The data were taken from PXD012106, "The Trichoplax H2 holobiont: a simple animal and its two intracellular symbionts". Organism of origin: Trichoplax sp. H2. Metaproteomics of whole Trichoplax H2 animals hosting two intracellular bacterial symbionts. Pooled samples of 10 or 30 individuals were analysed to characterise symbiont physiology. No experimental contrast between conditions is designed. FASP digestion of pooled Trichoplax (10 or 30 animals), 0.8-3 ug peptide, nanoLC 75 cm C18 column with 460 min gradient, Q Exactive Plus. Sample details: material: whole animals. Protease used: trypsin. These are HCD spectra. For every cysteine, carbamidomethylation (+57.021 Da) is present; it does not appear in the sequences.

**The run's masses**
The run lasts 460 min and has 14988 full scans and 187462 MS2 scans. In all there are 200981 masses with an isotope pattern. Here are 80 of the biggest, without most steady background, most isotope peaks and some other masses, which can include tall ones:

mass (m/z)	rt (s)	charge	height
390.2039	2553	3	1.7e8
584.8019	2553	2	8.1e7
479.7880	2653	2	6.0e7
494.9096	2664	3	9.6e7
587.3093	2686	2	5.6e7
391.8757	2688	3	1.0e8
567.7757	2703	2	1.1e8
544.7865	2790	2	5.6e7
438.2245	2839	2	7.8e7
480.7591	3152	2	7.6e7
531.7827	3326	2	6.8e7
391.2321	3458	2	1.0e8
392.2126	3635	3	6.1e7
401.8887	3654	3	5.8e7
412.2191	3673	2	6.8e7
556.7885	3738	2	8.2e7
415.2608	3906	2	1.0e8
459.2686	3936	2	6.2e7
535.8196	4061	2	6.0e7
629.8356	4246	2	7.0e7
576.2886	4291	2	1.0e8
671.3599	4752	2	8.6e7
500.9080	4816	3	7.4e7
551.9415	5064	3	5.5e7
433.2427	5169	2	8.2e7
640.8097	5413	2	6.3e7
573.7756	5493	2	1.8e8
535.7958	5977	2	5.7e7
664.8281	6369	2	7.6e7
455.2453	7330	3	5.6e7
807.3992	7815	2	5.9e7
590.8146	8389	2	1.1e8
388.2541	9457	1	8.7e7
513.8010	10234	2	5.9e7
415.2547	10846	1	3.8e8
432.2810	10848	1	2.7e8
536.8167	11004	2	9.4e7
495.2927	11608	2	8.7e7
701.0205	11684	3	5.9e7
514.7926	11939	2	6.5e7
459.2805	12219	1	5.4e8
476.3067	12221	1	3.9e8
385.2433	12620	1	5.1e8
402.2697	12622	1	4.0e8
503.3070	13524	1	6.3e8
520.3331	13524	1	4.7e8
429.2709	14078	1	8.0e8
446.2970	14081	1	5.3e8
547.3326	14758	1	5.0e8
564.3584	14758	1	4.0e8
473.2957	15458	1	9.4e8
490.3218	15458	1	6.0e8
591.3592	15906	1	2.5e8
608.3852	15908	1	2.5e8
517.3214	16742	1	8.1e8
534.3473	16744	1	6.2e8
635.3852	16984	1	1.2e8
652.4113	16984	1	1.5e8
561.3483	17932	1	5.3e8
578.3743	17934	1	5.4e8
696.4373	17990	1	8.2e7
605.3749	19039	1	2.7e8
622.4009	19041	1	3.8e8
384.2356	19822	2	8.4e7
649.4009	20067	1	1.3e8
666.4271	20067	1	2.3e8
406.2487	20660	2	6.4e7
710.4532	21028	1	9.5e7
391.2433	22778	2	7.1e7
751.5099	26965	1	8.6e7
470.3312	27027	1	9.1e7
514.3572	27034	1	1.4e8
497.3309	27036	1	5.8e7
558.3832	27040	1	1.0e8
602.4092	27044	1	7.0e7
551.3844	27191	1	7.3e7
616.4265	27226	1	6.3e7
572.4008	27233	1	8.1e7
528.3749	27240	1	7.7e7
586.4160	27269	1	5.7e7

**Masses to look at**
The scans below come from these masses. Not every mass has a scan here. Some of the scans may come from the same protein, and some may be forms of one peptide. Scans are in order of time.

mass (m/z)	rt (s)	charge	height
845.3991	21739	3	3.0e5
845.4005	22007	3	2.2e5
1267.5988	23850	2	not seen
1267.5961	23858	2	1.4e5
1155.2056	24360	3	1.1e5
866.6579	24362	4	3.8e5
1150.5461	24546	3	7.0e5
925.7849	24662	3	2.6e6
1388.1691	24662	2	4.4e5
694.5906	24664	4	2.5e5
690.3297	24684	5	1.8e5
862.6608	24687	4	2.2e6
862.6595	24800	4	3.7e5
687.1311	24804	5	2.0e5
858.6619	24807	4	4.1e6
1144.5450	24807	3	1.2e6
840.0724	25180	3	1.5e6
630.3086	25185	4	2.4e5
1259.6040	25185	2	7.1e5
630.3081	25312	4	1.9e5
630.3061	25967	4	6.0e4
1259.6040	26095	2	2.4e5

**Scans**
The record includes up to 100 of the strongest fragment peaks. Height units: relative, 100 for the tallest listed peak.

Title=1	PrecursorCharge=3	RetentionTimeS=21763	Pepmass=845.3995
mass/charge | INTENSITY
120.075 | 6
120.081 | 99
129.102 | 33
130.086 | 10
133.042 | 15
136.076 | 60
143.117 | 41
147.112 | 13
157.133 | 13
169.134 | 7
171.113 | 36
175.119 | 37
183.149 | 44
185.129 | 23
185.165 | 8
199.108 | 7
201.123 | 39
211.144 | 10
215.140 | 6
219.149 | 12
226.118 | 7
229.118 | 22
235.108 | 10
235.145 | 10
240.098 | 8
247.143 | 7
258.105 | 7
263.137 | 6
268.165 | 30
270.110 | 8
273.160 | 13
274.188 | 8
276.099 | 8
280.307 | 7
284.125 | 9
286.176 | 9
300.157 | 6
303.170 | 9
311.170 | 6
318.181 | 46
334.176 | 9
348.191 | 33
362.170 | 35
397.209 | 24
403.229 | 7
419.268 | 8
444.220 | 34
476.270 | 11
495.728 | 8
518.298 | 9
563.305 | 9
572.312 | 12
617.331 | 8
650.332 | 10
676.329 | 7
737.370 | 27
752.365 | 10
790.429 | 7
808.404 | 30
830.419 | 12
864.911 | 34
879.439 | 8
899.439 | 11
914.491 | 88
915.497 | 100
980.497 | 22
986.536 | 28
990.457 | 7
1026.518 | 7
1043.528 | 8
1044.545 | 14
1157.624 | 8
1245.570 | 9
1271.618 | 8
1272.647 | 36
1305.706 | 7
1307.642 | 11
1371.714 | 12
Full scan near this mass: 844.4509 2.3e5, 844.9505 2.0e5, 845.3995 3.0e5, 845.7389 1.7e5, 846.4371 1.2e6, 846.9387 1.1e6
Rank 1: LAYVALDFEQEM[Oxidation]QTAASSSSLEK - probable
Source protein: Actin (actin, Q7YTV5, Trichoplax adhaerens)
Assignments: immonium F 120.081, y1-H2O 129.102, y1-NH3 130.086, immonium Y 136.076, y1 147.112, a2 157.133, b2 185.129, int. ALD 300.157, int. AYV 334.176, b3 348.191, y4 476.270, b5 518.298, y5 563.305, y6 650.332, y7 737.370, y8 808.404, y9 879.439, y10 980.497

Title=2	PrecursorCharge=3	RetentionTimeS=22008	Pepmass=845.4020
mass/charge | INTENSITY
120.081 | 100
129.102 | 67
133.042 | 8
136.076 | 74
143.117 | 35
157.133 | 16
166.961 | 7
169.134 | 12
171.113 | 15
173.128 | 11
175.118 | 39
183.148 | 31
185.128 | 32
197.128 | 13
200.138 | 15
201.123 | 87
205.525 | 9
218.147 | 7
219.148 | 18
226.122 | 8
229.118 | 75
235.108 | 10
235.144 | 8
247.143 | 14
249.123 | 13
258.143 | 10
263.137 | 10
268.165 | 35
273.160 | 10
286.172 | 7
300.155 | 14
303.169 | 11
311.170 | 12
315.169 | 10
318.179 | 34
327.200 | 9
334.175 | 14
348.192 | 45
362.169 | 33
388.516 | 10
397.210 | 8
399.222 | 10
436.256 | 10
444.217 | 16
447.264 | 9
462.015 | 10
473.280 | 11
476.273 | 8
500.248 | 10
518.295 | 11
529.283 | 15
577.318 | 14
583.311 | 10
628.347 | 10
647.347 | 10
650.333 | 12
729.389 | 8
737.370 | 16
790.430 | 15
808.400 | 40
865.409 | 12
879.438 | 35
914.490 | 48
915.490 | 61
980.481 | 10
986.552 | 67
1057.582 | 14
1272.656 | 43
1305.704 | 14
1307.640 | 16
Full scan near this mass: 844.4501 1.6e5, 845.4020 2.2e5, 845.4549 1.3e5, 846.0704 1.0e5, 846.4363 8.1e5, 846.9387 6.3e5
The same precursor as scan 1, but 4 min later. Shared peaks include scan 1's b3, b5, y4, y6, y7, y8, y9 and y10.
Rank 1: LAYVALDFEQEM[Oxidation]QTAASSSSLEK - probable
Source protein: Actin (actin, Q7YTV5, Trichoplax adhaerens)
Assignments: immonium F 120.081, y1-H2O 129.102, immonium Y 136.076, a2 157.133, b2 185.128, y2-H2O 258.143, int. ALD 300.155, int. AYV 334.175, b3 348.192, int. VALD 399.222, b4 447.264, y4 476.273, b5 518.295, y6 650.333, y7 737.370, y8 808.400, y9 879.438, y10 980.481

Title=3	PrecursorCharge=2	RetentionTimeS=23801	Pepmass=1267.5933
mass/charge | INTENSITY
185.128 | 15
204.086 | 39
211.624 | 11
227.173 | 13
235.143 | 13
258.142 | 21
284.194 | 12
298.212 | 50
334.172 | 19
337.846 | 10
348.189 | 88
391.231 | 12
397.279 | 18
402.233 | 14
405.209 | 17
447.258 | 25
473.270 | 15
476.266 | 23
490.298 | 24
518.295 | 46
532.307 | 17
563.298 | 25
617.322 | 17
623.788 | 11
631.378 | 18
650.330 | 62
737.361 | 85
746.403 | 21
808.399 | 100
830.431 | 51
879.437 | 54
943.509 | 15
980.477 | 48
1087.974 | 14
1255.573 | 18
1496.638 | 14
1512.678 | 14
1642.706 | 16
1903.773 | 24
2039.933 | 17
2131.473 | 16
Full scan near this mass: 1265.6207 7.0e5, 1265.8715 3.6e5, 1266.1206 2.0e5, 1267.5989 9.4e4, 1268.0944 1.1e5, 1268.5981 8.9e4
The same neutral mass as scan 1, in a different charge state, but 34 min later. Recurring here: that scan's b5, y4, y5, y6, y7, y8, y9 and y10.
Rank 1: LAYVALDFEQEM[Oxidation]QTAASSSSLEK - probable
Source protein: Actin (actin, Q7YTV5, Trichoplax adhaerens)
Assignments: b2 185.128, y2-H2O 258.142, int. VAL 284.194, int. AYV 334.172, b3 348.189, int. AYVA 405.209, b4 447.258, y4 476.266, a5 490.298, b5 518.295, y5 563.298, b6 631.378, y6 650.330, y7 737.361, b7 746.403, y8 808.399, y9 879.437, y10 980.477, y12 1255.573, y14 1512.678

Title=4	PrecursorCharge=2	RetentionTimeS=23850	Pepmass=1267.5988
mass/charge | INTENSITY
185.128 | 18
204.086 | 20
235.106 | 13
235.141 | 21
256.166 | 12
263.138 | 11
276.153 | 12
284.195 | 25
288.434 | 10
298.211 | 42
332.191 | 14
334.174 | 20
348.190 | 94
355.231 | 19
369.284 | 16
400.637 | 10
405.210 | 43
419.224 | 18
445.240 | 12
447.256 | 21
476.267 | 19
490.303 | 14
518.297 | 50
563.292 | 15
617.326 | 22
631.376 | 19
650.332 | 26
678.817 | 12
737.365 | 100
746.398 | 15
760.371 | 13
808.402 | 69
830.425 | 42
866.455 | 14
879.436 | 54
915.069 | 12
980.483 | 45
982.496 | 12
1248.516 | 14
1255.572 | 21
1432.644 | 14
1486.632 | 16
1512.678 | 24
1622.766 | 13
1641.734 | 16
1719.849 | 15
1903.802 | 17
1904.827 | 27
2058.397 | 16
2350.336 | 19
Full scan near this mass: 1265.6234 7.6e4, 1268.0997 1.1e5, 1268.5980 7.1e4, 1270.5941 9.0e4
The same neutral mass as scan 2, at another charge, but 31 min later. The peaks in common include scan 2's b4, b5, y4, y6, y7, y8, y9 and y10.
Rank 1: LAYVALDFEQEM[Oxidation]QTAASSSSLEK - secure
Source protein: Actin (actin, Q7YTV5, Trichoplax adhaerens)
Assignments: b2 185.128, int. AY 235.106, int. YV-CO 235.141, int. YV 263.138, y2 276.153, int. VAL 284.195, int. AYV 334.174, b3 348.190, int. AYVA 405.210, b4 447.256, y4 476.267, a5 490.303, b5 518.297, y5 563.292, b6 631.376, y6 650.332, y7 737.365, b7 746.398, y8 808.402, y9 879.436, y10 980.483, y12 1255.572, y14 1512.678, y15 1641.734, y17 1903.802

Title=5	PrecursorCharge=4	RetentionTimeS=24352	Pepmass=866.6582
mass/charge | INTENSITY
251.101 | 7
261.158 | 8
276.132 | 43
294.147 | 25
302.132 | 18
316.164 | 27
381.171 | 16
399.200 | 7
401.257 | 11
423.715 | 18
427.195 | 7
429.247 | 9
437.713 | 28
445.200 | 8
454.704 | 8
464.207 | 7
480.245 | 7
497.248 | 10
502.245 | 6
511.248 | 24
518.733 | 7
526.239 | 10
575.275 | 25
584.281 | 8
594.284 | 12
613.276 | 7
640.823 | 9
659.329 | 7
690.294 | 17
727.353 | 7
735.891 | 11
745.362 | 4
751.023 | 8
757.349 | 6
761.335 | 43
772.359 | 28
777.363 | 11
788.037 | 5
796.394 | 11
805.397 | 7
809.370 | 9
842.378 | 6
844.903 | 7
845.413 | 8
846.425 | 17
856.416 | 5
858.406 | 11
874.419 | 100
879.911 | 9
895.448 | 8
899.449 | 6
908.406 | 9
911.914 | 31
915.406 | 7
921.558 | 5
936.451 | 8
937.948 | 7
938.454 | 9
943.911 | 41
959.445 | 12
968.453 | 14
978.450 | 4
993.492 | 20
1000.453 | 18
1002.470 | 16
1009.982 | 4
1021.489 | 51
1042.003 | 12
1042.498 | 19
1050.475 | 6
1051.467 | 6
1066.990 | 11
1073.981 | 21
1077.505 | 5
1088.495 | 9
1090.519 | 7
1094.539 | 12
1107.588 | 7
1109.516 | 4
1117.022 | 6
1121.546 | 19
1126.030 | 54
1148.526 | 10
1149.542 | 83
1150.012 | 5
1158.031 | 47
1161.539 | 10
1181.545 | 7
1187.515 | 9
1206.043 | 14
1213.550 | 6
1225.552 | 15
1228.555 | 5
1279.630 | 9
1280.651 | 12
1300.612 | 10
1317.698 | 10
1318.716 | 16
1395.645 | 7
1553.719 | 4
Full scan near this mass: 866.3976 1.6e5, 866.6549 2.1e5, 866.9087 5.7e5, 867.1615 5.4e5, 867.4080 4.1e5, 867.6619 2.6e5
Rank 1: FRCPEALFQPAFLGM[Oxidation]ESAGIHETTYNSVM[Oxidation]K - secure
Source protein: Actin (actin, Q7YTV5, Trichoplax adhaerens)
Assignments: int. LF 261.158, int. FQ 276.132, y2 294.147, int. PAF 316.164, b6²⁺ 381.171, int. PAFL 429.247, b7²⁺ 437.713, b3 464.207, y4 480.245, b8-H2O²⁺ 502.245, b8²⁺ 511.248, b9²⁺ 575.275, y5 594.284, y10²⁺ 613.276, b11²⁺ 659.329, b5 690.294, y14-CH4SO²⁺ 745.362, y6 757.349, b6 761.335, y21³⁺ 772.359, y14²⁺ 777.363, a7 846.425, b7-H2O 856.416, y7 858.406, b7 874.419, y8-CH4SO 895.448, y17-CH4SO²⁺ 911.914, y16²⁺ 915.406, y17²⁺ 943.911, y8 959.445, y26³⁺ 968.453, a8 993.492, y18²⁺ 1000.453, b8 1021.489, y19²⁺ 1073.981, y20-CH4SO²⁺ 1077.505, y9 1088.495, y20²⁺ 1109.516, a9 1121.546, y21-CH4SO²⁺ 1126.030, b9 1149.542, y21²⁺ 1158.031, y22-NH3²⁺ 1213.550, y10 1225.552, b11-NH3 1300.612, y12 1395.645, y14 1553.719

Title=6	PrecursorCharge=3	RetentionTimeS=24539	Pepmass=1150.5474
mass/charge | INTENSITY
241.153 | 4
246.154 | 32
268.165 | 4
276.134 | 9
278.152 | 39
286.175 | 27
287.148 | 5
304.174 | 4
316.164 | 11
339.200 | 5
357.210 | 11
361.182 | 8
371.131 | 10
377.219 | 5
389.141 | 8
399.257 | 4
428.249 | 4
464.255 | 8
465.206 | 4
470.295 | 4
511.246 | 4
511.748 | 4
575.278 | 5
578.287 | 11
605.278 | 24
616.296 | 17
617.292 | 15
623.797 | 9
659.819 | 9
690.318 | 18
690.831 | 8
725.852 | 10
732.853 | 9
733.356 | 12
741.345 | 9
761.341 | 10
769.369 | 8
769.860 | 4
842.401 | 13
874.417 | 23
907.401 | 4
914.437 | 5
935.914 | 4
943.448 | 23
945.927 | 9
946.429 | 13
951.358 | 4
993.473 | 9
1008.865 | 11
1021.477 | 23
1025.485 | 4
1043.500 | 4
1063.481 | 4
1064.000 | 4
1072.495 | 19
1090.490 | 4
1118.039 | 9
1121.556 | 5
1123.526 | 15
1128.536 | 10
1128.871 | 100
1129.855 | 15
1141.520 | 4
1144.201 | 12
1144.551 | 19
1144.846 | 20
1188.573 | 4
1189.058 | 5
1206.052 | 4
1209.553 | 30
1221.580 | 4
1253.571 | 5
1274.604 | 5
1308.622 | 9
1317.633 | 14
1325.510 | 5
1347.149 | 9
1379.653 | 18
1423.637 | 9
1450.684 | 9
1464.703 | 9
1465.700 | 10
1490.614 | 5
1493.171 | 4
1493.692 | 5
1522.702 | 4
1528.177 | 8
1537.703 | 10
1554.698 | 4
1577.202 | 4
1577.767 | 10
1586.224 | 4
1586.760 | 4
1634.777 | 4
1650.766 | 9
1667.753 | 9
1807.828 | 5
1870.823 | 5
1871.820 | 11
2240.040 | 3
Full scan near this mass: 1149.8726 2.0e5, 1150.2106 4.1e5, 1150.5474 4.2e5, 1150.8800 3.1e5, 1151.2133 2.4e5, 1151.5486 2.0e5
Rank 1: FRCPEALFQPAFLGM[Oxidation]ESAGIHETTYNSVMK as its M+2 isotope - secure
Source protein: Actin (actin, Q7YTV5, Trichoplax adhaerens)
Assignments: y2 278.152, b2-NH3 287.148, b2 304.174, int. PAF 316.164, y3 377.219, y4 464.255, b8²⁺ 511.246, b8²⁺+i 511.748, b9²⁺ 575.278, y5 578.287, y10²⁺ 605.278, b10²⁺ 623.797, y13²⁺ 725.852, b12²⁺ 732.853, b12²⁺+i 733.356, y6 741.345, b6 761.341, y14²⁺ 769.369, y7 842.401, b7 874.417, y16²⁺ 907.401, y17²⁺ 935.914, y8 943.448, b8 1021.477, b19²⁺ 1063.481, y9 1072.495, prec-CH4SO³⁺ 1128.536, prec-CH4SO³⁺+i 1128.871, y21-NH3²⁺ 1141.520, prec-NH3³⁺ 1144.201, b21²⁺ 1188.573, y10 1209.553, b11 1317.633, y12 1379.653, y13 1450.684, b12 1464.703, b12+i 1465.700, y14 1537.703, b28-NH3²⁺ 1577.202, b13 1577.767, y29²⁺ 1650.766, y17 1870.823, y17+i 1871.820

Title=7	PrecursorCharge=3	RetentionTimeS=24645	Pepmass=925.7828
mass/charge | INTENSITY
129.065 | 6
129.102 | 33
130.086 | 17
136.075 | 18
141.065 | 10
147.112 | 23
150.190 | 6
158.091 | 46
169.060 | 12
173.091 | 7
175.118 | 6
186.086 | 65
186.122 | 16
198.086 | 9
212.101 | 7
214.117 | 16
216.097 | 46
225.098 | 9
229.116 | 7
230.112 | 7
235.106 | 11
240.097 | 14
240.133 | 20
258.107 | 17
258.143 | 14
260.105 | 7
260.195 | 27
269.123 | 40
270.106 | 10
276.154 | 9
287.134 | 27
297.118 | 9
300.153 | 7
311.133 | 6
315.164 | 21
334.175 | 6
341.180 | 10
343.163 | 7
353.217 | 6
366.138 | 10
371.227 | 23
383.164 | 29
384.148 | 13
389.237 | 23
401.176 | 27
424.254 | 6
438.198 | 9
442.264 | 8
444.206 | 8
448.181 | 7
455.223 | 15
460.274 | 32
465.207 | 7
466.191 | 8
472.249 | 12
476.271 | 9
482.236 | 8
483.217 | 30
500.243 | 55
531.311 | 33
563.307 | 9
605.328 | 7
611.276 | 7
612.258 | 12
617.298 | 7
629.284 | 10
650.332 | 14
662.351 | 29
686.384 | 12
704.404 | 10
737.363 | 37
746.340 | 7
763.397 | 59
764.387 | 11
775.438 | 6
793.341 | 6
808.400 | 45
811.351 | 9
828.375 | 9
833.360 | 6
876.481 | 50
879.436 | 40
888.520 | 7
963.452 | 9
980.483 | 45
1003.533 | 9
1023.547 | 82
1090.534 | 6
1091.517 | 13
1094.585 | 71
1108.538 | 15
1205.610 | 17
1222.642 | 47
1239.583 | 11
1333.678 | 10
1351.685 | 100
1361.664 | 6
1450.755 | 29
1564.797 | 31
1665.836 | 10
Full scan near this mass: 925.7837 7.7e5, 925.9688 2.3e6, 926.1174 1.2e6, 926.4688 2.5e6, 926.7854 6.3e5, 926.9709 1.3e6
Relative to scan 2, the neutral mass is about 241.14 Da heavier. The peaks in common include scan 2's y4, y6, y7, y8, y9 and y10.
Rank 1: EKLAYVALDFEQEMQTAASSSSLEK - secure
Source protein: Actin (actin, Q7YTV5, Trichoplax adhaerens)
Assignments: y1-H2O 129.102, y1-NH3 130.086, immonium Y 136.075, y1 147.112, int. AAS-H2O 212.101, int. AAS 230.112, b2-H2O 240.133, b2 258.143, y2 276.154, int. ALD 300.153, int. AYV 334.175, b3-H2O 353.217, b3 371.227, y3 389.237, b4-H2O 424.254, b4 442.264, y4 476.271, y10-NH3²⁺ 482.236, b5 605.328, y6 650.332, b6-H2O 686.384, y7 737.363, b7 775.438, y8 808.400, y9 879.436, b8 888.520, y10-NH3 963.452, y10 980.483, b9 1003.533, y11-H2O 1090.534, y11-NH3 1091.517, y11 1108.538, y12 1239.583
Likely also present: NATNVEQAFLTMAAEIK [z=2] - b2 186.086, y2 260.195, b3 287.134, b4 401.176, y4 460.274, b5 500.243, y5 531.311, b6 629.284, y6 662.351, y7 763.397, b8 828.375, y8 876.481, y9 1023.547, y10 1094.585, y11 1222.642, y12 1351.685, y13 1450.755, y14 1564.797, y15 1665.836

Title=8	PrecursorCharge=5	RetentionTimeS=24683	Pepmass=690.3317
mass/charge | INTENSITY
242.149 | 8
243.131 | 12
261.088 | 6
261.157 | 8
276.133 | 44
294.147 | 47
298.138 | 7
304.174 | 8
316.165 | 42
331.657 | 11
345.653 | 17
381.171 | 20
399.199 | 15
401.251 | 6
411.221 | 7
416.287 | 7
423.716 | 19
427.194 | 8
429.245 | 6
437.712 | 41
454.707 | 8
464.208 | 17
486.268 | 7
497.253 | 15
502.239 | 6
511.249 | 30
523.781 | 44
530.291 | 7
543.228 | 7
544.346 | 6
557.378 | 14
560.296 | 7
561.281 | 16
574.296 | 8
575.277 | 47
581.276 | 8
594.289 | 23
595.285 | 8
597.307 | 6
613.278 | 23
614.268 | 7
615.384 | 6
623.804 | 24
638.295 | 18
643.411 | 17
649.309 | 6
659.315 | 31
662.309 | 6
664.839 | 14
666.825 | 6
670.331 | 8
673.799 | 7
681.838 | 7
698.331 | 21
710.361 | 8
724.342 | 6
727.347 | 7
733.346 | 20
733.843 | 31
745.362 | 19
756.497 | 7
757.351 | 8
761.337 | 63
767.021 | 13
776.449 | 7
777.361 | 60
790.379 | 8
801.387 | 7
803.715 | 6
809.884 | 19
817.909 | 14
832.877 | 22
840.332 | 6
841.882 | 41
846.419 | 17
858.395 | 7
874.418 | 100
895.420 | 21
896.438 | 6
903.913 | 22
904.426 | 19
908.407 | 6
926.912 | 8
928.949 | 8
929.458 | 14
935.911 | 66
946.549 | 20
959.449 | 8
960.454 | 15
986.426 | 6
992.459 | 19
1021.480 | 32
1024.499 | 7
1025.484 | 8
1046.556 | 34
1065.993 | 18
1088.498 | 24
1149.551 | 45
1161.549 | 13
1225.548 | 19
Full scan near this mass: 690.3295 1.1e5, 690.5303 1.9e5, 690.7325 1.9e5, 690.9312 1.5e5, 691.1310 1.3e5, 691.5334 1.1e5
Relative to scan 5, the neutral mass is about 15.98 Da lighter. Recurring here: scan 5's y5, y6, y7, y8, y9, y10, y10²⁺ and y14²⁺. Shifted by that mass, divided by the ion's charge: that scan's y17²⁺ to 935.911, y18²⁺ to 992.459, y19²⁺ to 1065.993, y21³⁺ to 767.021.
Rank 1: FRCPEALFQPAFLGMESAGIHETTYNSVM[Oxidation]K - secure
Source protein: Actin (actin, Q7YTV5, Trichoplax adhaerens)
Assignments: int. AGI 242.149, int. ME 261.088, int. LF 261.157, int. FQ 276.133, y2 294.147, int. PEA 298.138, b2 304.174, int. PAF 316.165, b5²⁺ 345.653, b6²⁺ 381.171, int. PEAL 411.221, int. PAFL 429.245, b7²⁺ 437.712, b3 464.208, int. LFQP 486.268, b8-H2O²⁺ 502.239, b8²⁺ 511.249, y5-CH4SO 530.291, int. RCPE 543.228, b9²⁺ 575.277, y10-CH4SO²⁺ 581.276, y5 594.289, y10²⁺ 613.278, b10²⁺ 623.804, b11²⁺ 659.315, y12²⁺ 698.331, b12-NH3²⁺ 724.342, a6 733.346, y13²⁺ 733.843, y14-CH4SO²⁺ 745.362, y6 757.351, b6 761.337, y21³⁺ 767.021, y14²⁺ 777.361, y15-CH4SO²⁺ 809.884, b14²⁺ 817.909, y15-H2O²⁺ 832.877, y15²⁺ 841.882, y7 858.395, b7 874.418, y24³⁺ 896.438, y17-CH4SO²⁺ 903.913, y17-H2O²⁺ 926.912, y17²⁺ 935.911, y8 959.449, y18-CH4SO²⁺ 960.454, y18²⁺ 992.459, b8 1021.480, y19²⁺ 1065.993, y9 1088.498, b9 1149.551, y10-CH4SO 1161.549, y10 1225.548

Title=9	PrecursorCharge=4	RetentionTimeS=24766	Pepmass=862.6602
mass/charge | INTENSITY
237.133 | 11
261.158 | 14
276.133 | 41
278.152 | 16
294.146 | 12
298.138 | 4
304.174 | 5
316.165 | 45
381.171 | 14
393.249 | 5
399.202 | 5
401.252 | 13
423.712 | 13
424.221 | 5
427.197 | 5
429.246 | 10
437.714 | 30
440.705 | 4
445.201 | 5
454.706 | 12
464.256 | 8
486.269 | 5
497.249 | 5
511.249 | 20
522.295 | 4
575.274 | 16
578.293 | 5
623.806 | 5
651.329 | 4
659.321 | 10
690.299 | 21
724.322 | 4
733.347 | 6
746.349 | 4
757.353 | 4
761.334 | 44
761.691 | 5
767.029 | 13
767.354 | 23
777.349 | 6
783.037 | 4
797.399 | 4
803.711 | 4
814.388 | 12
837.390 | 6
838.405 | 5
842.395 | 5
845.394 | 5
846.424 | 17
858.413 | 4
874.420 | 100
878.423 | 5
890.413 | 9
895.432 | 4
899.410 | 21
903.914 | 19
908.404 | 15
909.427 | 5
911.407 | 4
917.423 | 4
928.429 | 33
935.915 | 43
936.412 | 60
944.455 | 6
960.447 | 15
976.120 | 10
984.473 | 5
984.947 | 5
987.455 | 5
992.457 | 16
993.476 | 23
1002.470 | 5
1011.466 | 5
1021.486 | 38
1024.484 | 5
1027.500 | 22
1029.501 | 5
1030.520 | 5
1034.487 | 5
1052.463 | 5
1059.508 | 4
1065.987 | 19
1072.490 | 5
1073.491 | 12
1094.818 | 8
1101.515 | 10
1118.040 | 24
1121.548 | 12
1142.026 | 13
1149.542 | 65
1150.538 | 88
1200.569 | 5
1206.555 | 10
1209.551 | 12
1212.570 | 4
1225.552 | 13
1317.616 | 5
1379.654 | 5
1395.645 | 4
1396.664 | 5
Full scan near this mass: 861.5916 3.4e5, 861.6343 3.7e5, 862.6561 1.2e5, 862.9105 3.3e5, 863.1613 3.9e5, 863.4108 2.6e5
The same neutral mass as scan 8, at another charge. A modification may sit on another residue here, which would move the fragments between the two sites. The peaks in common include that scan's b9, b9²⁺, b10²⁺, b11²⁺, y17²⁺, y18²⁺, y19²⁺ and y21³⁺.
Rank 1: FRCPEALFQPAFLGM[Oxidation]ESAGIHETTYNSVMK - secure
Source protein: Actin (actin, Q7YTV5, Trichoplax adhaerens)
Assignments: y2 278.152, int. PEA 298.138, b2 304.174, int. PAF 316.165, b6²⁺ 381.171, int. PAFL 429.246, b7²⁺ 437.714, y4 464.256, int. LFQP 486.269, b8²⁺ 511.249, b9²⁺ 575.274, y5 578.293, b10²⁺ 623.806, b11²⁺ 659.321, b5 690.299, y6-NH3 724.322, a6 733.347, b6 761.334, y21³⁺ 767.029, y7 842.395, a7 846.424, b7 874.420, y17-CH4SO²⁺ 903.914, y17²⁺ 935.915, y17²⁺+i 936.412, y18²⁺ 992.457, b8 1021.486, y19²⁺ 1065.987, y9 1072.490, y20²⁺ 1101.515, a9 1121.548, b9 1149.542, b9+i 1150.538, y10 1209.551, b11 1317.616, y12 1379.654

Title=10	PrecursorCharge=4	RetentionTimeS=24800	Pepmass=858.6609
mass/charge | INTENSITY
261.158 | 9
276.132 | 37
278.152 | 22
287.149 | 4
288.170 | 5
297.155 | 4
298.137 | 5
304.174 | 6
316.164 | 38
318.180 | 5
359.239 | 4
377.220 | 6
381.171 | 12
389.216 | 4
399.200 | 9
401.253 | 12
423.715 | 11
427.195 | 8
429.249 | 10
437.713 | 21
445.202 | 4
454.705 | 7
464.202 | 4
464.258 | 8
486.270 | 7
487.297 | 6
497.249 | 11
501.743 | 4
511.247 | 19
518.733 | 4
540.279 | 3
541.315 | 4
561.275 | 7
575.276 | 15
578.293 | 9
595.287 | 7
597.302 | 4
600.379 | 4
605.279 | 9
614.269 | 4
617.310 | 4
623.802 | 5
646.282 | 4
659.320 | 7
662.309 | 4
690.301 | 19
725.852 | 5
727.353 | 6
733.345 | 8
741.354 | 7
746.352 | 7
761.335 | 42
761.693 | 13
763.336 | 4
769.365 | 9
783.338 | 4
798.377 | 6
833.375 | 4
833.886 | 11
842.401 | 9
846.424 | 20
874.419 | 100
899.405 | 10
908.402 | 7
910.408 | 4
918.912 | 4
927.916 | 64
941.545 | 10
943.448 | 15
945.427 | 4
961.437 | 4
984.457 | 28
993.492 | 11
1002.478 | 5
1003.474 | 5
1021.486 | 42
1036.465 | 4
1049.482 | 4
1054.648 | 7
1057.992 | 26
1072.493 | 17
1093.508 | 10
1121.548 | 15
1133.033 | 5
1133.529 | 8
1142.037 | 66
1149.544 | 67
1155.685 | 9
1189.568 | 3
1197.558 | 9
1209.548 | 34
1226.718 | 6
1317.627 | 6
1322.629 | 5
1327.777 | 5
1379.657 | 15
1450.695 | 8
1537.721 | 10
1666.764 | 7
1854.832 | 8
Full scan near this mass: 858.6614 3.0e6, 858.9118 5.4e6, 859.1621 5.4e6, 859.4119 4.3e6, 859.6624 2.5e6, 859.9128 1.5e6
Relative to scan 9, this peptide measures about 16.00 Da lighter. Recurring here: that scan's b11, b11²⁺, y2, y5, y7, y9, y10 and y12. Shifted by that mass, divided by the ion's charge: that scan's y17²⁺ to 927.916, y18²⁺ to 984.457, y19²⁺ to 1057.992, y20²⁺ to 1093.508, y21³⁺ to 761.693.
Rank 1: FRCPEALFQPAFLGMESAGIHETTYNSVMK - secure
Source protein: Actin (actin, Q7YTV5, Trichoplax adhaerens)
Assignments: int. LF 261.158, int. FQ 276.132, y2 278.152, b2-NH3 287.149, int. QPA 297.155, int. PEA 298.137, b2 304.174, int. PAF 316.164, int. FLG 318.180, y3 377.220, b6²⁺ 381.171, int. LFQ 389.216, int. PAFL 429.249, b7²⁺ 437.713, b3 464.202, int. LFQP 486.270, b8²⁺ 511.247, b9²⁺ 575.276, y5 578.293, y10²⁺ 605.279, int. PAFLGM 617.310, b10²⁺ 623.802, b11²⁺ 659.320, b5 690.301, y13²⁺ 725.852, a6 733.345, y6 741.354, b6 761.335, y21³⁺ 761.693, y14²⁺ 769.365, y15²⁺ 833.886, y7 842.401, a7 846.424, b7 874.419, y16²⁺ 899.405, y17-H2O²⁺ 918.912, y17²⁺ 927.916, y8 943.448, y18²⁺ 984.457, a8 993.492, b8-H2O 1003.474, b8 1021.486, y19-NH3²⁺ 1049.482, y19²⁺ 1057.992, y9 1072.493, y20²⁺ 1093.508, a9 1121.548, y21-H2O²⁺ 1133.033, y21-NH3²⁺ 1133.529, y21²⁺ 1142.037, b9 1149.544, y22-NH3²⁺ 1197.558, y10 1209.548, b11 1317.627, y11 1322.629, y12 1379.657, y13 1450.695, y14 1537.721, y15 1666.764, y17 1854.832

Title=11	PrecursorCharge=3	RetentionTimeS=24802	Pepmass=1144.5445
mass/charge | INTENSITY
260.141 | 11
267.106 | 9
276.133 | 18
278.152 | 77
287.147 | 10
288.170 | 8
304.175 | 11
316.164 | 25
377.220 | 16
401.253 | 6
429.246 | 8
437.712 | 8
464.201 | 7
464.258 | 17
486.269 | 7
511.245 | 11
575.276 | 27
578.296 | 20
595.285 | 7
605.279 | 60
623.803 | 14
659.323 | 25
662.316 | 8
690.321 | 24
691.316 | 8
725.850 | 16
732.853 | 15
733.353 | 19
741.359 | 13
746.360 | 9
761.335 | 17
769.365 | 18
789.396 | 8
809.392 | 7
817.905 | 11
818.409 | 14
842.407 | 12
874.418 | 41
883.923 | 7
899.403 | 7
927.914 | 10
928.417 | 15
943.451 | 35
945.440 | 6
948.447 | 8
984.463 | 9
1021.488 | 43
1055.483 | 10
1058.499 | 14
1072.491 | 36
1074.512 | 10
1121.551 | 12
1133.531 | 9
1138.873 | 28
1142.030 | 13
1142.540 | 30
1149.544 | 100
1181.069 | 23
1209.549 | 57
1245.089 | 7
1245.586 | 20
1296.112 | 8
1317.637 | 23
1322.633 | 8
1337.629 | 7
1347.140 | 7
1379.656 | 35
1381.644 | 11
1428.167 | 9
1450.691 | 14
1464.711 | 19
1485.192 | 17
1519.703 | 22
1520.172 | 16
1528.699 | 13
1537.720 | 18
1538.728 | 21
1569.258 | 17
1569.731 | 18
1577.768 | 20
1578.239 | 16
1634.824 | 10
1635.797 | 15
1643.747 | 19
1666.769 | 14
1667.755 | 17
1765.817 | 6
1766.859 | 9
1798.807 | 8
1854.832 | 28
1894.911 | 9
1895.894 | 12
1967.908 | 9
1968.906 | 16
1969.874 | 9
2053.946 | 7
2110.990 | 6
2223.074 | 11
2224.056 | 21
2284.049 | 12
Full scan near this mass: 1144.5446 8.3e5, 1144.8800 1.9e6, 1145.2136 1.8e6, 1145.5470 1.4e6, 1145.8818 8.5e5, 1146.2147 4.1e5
Same neutral mass as scan 10, at another charge and at about the same time. Shared peaks include that scan's y14, y14²⁺, y15, y16²⁺, y17, y17²⁺, y18²⁺ and y21²⁺.
Rank 1: FRCPEALFQPAFLGMESAGIHETTYNSVMK - secure
Source protein: Actin (actin, Q7YTV5, Trichoplax adhaerens)
Assignments: y2-H2O 260.141, int. HE 267.106, int. FQ 276.133, y2 278.152, b2-NH3 287.147, b2 304.175, int. PAF 316.164, y3 377.220, int. PAFL 429.246, b7²⁺ 437.712, b3 464.201, y4 464.258, int. LFQP 486.269, b8²⁺ 511.245, b9²⁺ 575.276, y5 578.296, y10²⁺ 605.279, b10²⁺ 623.803, b11²⁺ 659.323, y12²⁺ 690.321, y13²⁺ 725.850, b12²⁺ 732.853, b12²⁺+i 733.353, y6 741.359, b6 761.335, y14²⁺ 769.365, b13²⁺ 789.396, b14-NH3²⁺ 809.392, b14²⁺ 817.905, b14²⁺+i 818.409, y7 842.407, b7 874.418, y16²⁺ 899.403, y17²⁺ 927.914, y17²⁺+i 928.417, y8 943.451, y18²⁺ 984.463, b8 1021.488, b19²⁺ 1055.483, y9 1072.491, a9 1121.551, y21-NH3²⁺ 1133.531, prec-NH3³⁺ 1138.873, y21²⁺ 1142.030, y21²⁺+i 1142.540, b9 1149.544, y10 1209.549, b22²⁺ 1245.089, b11 1317.637, y11 1322.633, b24-NH3²⁺ 1337.629, y12 1379.656, y13 1450.691, b12 1464.711, y14-H2O 1519.703, y14 1537.720, y14+i 1538.728, b13 1577.768, b14 1634.824, y15 1666.769, y17 1854.832, b16 1894.911, y18 1967.908, y18+i 1968.906, b20 2223.074

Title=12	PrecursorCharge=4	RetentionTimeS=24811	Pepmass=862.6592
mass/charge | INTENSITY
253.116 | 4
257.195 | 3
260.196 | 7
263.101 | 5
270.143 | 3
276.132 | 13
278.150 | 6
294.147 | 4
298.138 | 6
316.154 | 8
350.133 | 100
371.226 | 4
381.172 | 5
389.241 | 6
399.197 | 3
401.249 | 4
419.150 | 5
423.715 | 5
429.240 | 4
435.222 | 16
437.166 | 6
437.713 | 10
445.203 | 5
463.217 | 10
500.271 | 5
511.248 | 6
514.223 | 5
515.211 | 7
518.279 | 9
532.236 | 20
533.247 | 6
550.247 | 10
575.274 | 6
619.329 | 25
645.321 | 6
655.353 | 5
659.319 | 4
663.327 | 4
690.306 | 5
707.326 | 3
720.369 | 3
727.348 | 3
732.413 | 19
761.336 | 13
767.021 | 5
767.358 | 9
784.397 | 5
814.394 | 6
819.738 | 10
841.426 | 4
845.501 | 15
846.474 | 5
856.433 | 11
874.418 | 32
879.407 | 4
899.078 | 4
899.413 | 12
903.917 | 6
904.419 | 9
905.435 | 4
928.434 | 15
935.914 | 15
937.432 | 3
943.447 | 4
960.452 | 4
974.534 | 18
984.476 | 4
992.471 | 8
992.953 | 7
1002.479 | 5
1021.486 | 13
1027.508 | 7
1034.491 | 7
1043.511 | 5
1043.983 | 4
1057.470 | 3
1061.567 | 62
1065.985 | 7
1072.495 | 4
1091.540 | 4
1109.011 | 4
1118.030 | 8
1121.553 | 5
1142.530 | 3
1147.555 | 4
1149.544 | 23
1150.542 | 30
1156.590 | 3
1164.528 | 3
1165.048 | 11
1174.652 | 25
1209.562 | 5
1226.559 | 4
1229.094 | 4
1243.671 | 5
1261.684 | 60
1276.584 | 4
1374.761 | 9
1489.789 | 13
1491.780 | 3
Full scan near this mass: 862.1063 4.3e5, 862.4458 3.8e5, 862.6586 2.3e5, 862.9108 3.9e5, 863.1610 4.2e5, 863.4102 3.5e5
The same precursor as scan 9. Recurring here: that scan's b11²⁺, y2, y9, y10, y17²⁺, y18²⁺, y19²⁺ and y21³⁺.
Rank 1: FRCPEALFQPAFLGM[Oxidation]ESAGIHETTYNSVMK - probable
Source protein: Actin (actin, Q7YTV5, Trichoplax adhaerens)
Assignments: y2 278.150, b6²⁺ 381.172, b7²⁺ 437.713, y8-H2O²⁺ 463.217, b8²⁺ 511.248, b9²⁺ 575.274, b11²⁺ 659.319, b5 690.306, b6 761.336, y21³⁺ 767.021, y21³⁺+i 767.358, b7 874.418, y17-CH4SO²⁺ 903.917, y17-CH4SO²⁺+i 904.419, y17²⁺ 935.914, y8 943.447, y18-CH4SO²⁺ 960.452, y18²⁺ 992.471, b8 1021.486, y19-NH3²⁺ 1057.470, y19²⁺ 1065.985, y9 1072.495, a9 1121.553, b9 1149.544, b9+i 1150.542, y10 1209.562

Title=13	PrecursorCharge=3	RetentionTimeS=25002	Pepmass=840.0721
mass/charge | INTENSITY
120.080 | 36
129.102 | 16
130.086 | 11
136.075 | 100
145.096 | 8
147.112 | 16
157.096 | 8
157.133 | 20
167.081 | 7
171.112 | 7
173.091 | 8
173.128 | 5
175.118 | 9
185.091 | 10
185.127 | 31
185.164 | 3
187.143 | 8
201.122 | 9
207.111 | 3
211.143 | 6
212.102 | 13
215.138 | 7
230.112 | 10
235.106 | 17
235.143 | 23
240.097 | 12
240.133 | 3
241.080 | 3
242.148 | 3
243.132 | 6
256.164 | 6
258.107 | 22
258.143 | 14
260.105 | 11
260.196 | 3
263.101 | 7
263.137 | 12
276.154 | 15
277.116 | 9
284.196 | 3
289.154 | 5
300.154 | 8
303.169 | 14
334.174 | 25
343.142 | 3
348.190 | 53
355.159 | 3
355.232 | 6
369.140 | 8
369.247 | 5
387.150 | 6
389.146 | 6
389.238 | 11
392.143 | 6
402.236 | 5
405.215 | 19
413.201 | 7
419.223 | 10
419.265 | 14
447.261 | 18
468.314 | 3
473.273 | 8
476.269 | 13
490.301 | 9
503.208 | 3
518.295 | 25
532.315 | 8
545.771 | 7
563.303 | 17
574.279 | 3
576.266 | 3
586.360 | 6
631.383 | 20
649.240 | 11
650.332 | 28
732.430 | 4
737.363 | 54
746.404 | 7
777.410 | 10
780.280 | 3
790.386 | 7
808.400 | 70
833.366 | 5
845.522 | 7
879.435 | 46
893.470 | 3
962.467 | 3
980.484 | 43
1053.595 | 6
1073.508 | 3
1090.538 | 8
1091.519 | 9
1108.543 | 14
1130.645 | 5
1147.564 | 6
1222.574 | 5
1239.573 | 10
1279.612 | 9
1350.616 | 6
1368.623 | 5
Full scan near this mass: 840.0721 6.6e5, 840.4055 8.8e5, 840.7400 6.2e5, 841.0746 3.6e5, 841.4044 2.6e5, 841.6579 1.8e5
Against scan 3, this peptide measures about 15.98 Da lighter. Recurring here: scan 3's b7, y4, y5, y6, y7, y8, y9 and y10. Shifted by that mass: that scan's y12 to 1239.573.
Rank 1: LAYVALDFEQEMQTAASSSSLEK - secure
Source protein: Actin (actin, Q7YTV5, Trichoplax adhaerens)
Assignments: immonium F 120.080, y1-H2O 129.102, y1-NH3 130.086, immonium Y 136.075, int. TA-CO 145.096, y1 147.112, a2 157.133, int. VA 171.112, int. TA 173.091, int. SL-CO 173.128, b2 185.127, int. SL 201.122, int. AY-CO 207.111, int. QT-H2O 212.102, int. LE-CO 215.138, int. QT 230.112, int. AY 235.106, int. YV-CO 235.143, int. EQ-H2O 240.097, int. LE 243.132, int. EQ 258.107, y2-H2O 258.143, int. MQ 260.105, int. DF 263.101, int. YV 263.137, y2 276.154, int. FE 277.116, int. VAL 284.196, int. ALD 300.154, int. AYV 334.174, b3 348.190, int. EQE-H2O 369.140, int. EQE 387.150, int. QEM 389.146, y3 389.238, int. DFE 392.143, a4 419.265, b4 447.261, y4 476.269, a5 490.301, b5 518.295, y11-H2O²⁺ 545.771, y5 563.303, b6 631.383, y6 650.332, y7 737.363, b7 746.404, y8-H2O 790.386, y8 808.400, y9 879.435, b8 893.470, y10-H2O 962.467, y10 980.484, y11-H2O 1090.538, y11-NH3 1091.519, y11 1108.543, y12 1239.573, b11 1279.612, y13-H2O 1350.616, y13 1368.623

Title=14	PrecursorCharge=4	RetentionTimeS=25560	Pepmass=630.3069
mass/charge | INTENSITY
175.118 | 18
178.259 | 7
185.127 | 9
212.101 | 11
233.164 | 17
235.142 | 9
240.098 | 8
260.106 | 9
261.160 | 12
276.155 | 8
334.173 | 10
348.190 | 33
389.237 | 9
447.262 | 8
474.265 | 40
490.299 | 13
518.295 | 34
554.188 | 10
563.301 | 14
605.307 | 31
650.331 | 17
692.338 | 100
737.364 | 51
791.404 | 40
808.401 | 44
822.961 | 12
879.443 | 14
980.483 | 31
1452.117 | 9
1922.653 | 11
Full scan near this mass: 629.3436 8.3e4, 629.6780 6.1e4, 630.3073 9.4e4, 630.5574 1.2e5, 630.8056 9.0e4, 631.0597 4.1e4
The same neutral mass as scan 13, in a different charge state, but 9 min later. Recurring here: scan 13's y2, y3, y5, y6, y7, y8, y9 and y10.
Rank 1: LAYVALDFEQEMQTAASSSSLEK - secure
Source protein: Actin (actin, Q7YTV5, Trichoplax adhaerens)
Assignments: b2 185.127, int. MQ 260.106, y2 276.155, int. AYV 334.173, b3 348.190, y3 389.237, b4 447.262, a5 490.299, b5 518.295, y5 563.301, y6 650.331, y7 737.364, y8 808.401, y9 879.443, y10 980.483

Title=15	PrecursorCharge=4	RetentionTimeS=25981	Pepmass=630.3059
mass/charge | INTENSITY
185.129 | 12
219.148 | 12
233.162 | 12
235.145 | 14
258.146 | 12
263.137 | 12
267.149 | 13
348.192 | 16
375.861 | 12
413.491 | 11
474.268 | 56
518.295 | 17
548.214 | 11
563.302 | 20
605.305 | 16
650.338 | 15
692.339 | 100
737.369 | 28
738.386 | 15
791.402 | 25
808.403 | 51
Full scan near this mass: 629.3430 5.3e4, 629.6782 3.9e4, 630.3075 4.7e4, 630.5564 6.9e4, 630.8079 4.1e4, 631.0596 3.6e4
Same neutral mass as scan 13, in a different charge state, but 16 min later. The peaks in common include that scan's b2, b3, b5, y5, y6, y7 and y8.
Rank 1: LAYVALDFEQEMQTAASSSSLEK - probable
Source protein: Actin (actin, Q7YTV5, Trichoplax adhaerens)
Assignments: b2 185.129, y2-H2O 258.146, b3 348.192, b5 518.295, y5 563.302, y6 650.338, y7 737.369, y8 808.403

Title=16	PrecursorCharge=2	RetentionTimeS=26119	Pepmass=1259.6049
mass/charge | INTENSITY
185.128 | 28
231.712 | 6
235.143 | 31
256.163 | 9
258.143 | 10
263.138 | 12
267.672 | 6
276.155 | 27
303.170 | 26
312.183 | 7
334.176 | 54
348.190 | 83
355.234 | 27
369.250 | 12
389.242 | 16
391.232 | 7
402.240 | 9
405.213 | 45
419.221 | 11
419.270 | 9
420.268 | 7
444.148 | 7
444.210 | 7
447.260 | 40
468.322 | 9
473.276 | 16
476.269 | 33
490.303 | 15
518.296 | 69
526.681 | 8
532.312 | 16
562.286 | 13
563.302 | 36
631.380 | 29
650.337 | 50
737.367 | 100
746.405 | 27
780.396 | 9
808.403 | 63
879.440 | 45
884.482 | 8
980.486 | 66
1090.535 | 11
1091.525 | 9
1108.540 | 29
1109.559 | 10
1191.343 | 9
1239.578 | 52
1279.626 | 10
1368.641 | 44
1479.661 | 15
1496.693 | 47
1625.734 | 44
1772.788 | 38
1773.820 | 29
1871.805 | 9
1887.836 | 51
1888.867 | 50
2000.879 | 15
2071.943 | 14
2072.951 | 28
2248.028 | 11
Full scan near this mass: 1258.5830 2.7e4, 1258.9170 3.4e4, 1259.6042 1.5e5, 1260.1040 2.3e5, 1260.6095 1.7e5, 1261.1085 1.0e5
Same neutral mass as scan 15, at another charge, but 2 min later. Recurring here: that scan's b2, b3, b5, y5, y6, y7 and y8.
Rank 1: LAYVALDFEQEMQTAASSSSLEK - secure
Source protein: Actin (actin, Q7YTV5, Trichoplax adhaerens)
Assignments: b2 185.128, int. YV-CO 235.143, y2-H2O 258.143, int. YV 263.138, y2 276.155, int. AYV 334.176, b3 348.190, y3 389.242, int. AYVA 405.213, b4 447.260, y4 476.269, a5 490.303, b5 518.296, y5 563.302, b6 631.380, y6 650.337, y7 737.367, b7 746.405, y8 808.403, y9 879.440, y10 980.486, y11-H2O 1090.535, y11-NH3 1091.525, y11 1108.540, y12 1239.578, b11 1279.626, y13 1368.641, y14-NH3 1479.661, y14 1496.693, y15 1625.734, y16 1772.788, y17 1887.836, y18 2000.879, y19 2071.943, y19+i 2072.951

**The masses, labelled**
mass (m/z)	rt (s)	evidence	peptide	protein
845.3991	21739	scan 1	LAYVALDFEQEM[Oxidation]QTAASSSSLEK	actin
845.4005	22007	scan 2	LAYVALDFEQEM[Oxidation]QTAASSSSLEK	actin
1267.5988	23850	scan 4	LAYVALDFEQEM[Oxidation]QTAASSSSLEK	actin
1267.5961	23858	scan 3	LAYVALDFEQEM[Oxidation]QTAASSSSLEK	actin
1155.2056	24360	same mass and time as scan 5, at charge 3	FRCPEALFQPAFLGM[Oxidation]ESAGIHETTYNSVM[Oxidation]K	actin
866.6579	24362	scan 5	FRCPEALFQPAFLGM[Oxidation]ESAGIHETTYNSVM[Oxidation]K	actin
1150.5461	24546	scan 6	FRCPEALFQPAFLGM[Oxidation]ESAGIHETTYNSVMK as its M+2 isotope	actin
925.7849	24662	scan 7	EKLAYVALDFEQEMQTAASSSSLEK	actin
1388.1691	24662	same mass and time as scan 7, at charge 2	EKLAYVALDFEQEMQTAASSSSLEK	actin
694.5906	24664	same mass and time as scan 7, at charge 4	EKLAYVALDFEQEMQTAASSSSLEK	actin
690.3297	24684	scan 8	FRCPEALFQPAFLGMESAGIHETTYNSVM[Oxidation]K	actin
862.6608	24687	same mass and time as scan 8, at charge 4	FRCPEALFQPAFLGMESAGIHETTYNSVM[Oxidation]K	actin
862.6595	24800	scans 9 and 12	FRCPEALFQPAFLGM[Oxidation]ESAGIHETTYNSVMK	actin
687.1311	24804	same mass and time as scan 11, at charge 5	FRCPEALFQPAFLGMESAGIHETTYNSVMK	actin
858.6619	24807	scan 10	FRCPEALFQPAFLGMESAGIHETTYNSVMK	actin
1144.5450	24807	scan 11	FRCPEALFQPAFLGMESAGIHETTYNSVMK	actin
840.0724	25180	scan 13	LAYVALDFEQEMQTAASSSSLEK	actin
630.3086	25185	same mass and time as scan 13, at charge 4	LAYVALDFEQEMQTAASSSSLEK	actin
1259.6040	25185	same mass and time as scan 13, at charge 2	LAYVALDFEQEMQTAASSSSLEK	actin
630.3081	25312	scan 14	LAYVALDFEQEMQTAASSSSLEK	actin
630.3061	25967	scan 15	LAYVALDFEQEMQTAASSSSLEK	actin
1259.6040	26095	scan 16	LAYVALDFEQEMQTAASSSSLEK	actin

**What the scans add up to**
- Scans 1, 2, 3, 4, 5, 6, 7, 8, 9, 10, 11, 12, 13, 14, 15 and 16: 3 peptides of Actin (actin, Q7YTV5, Trichoplax adhaerens). These scans cover residues 215-239 and 256-285 of its 376 residues.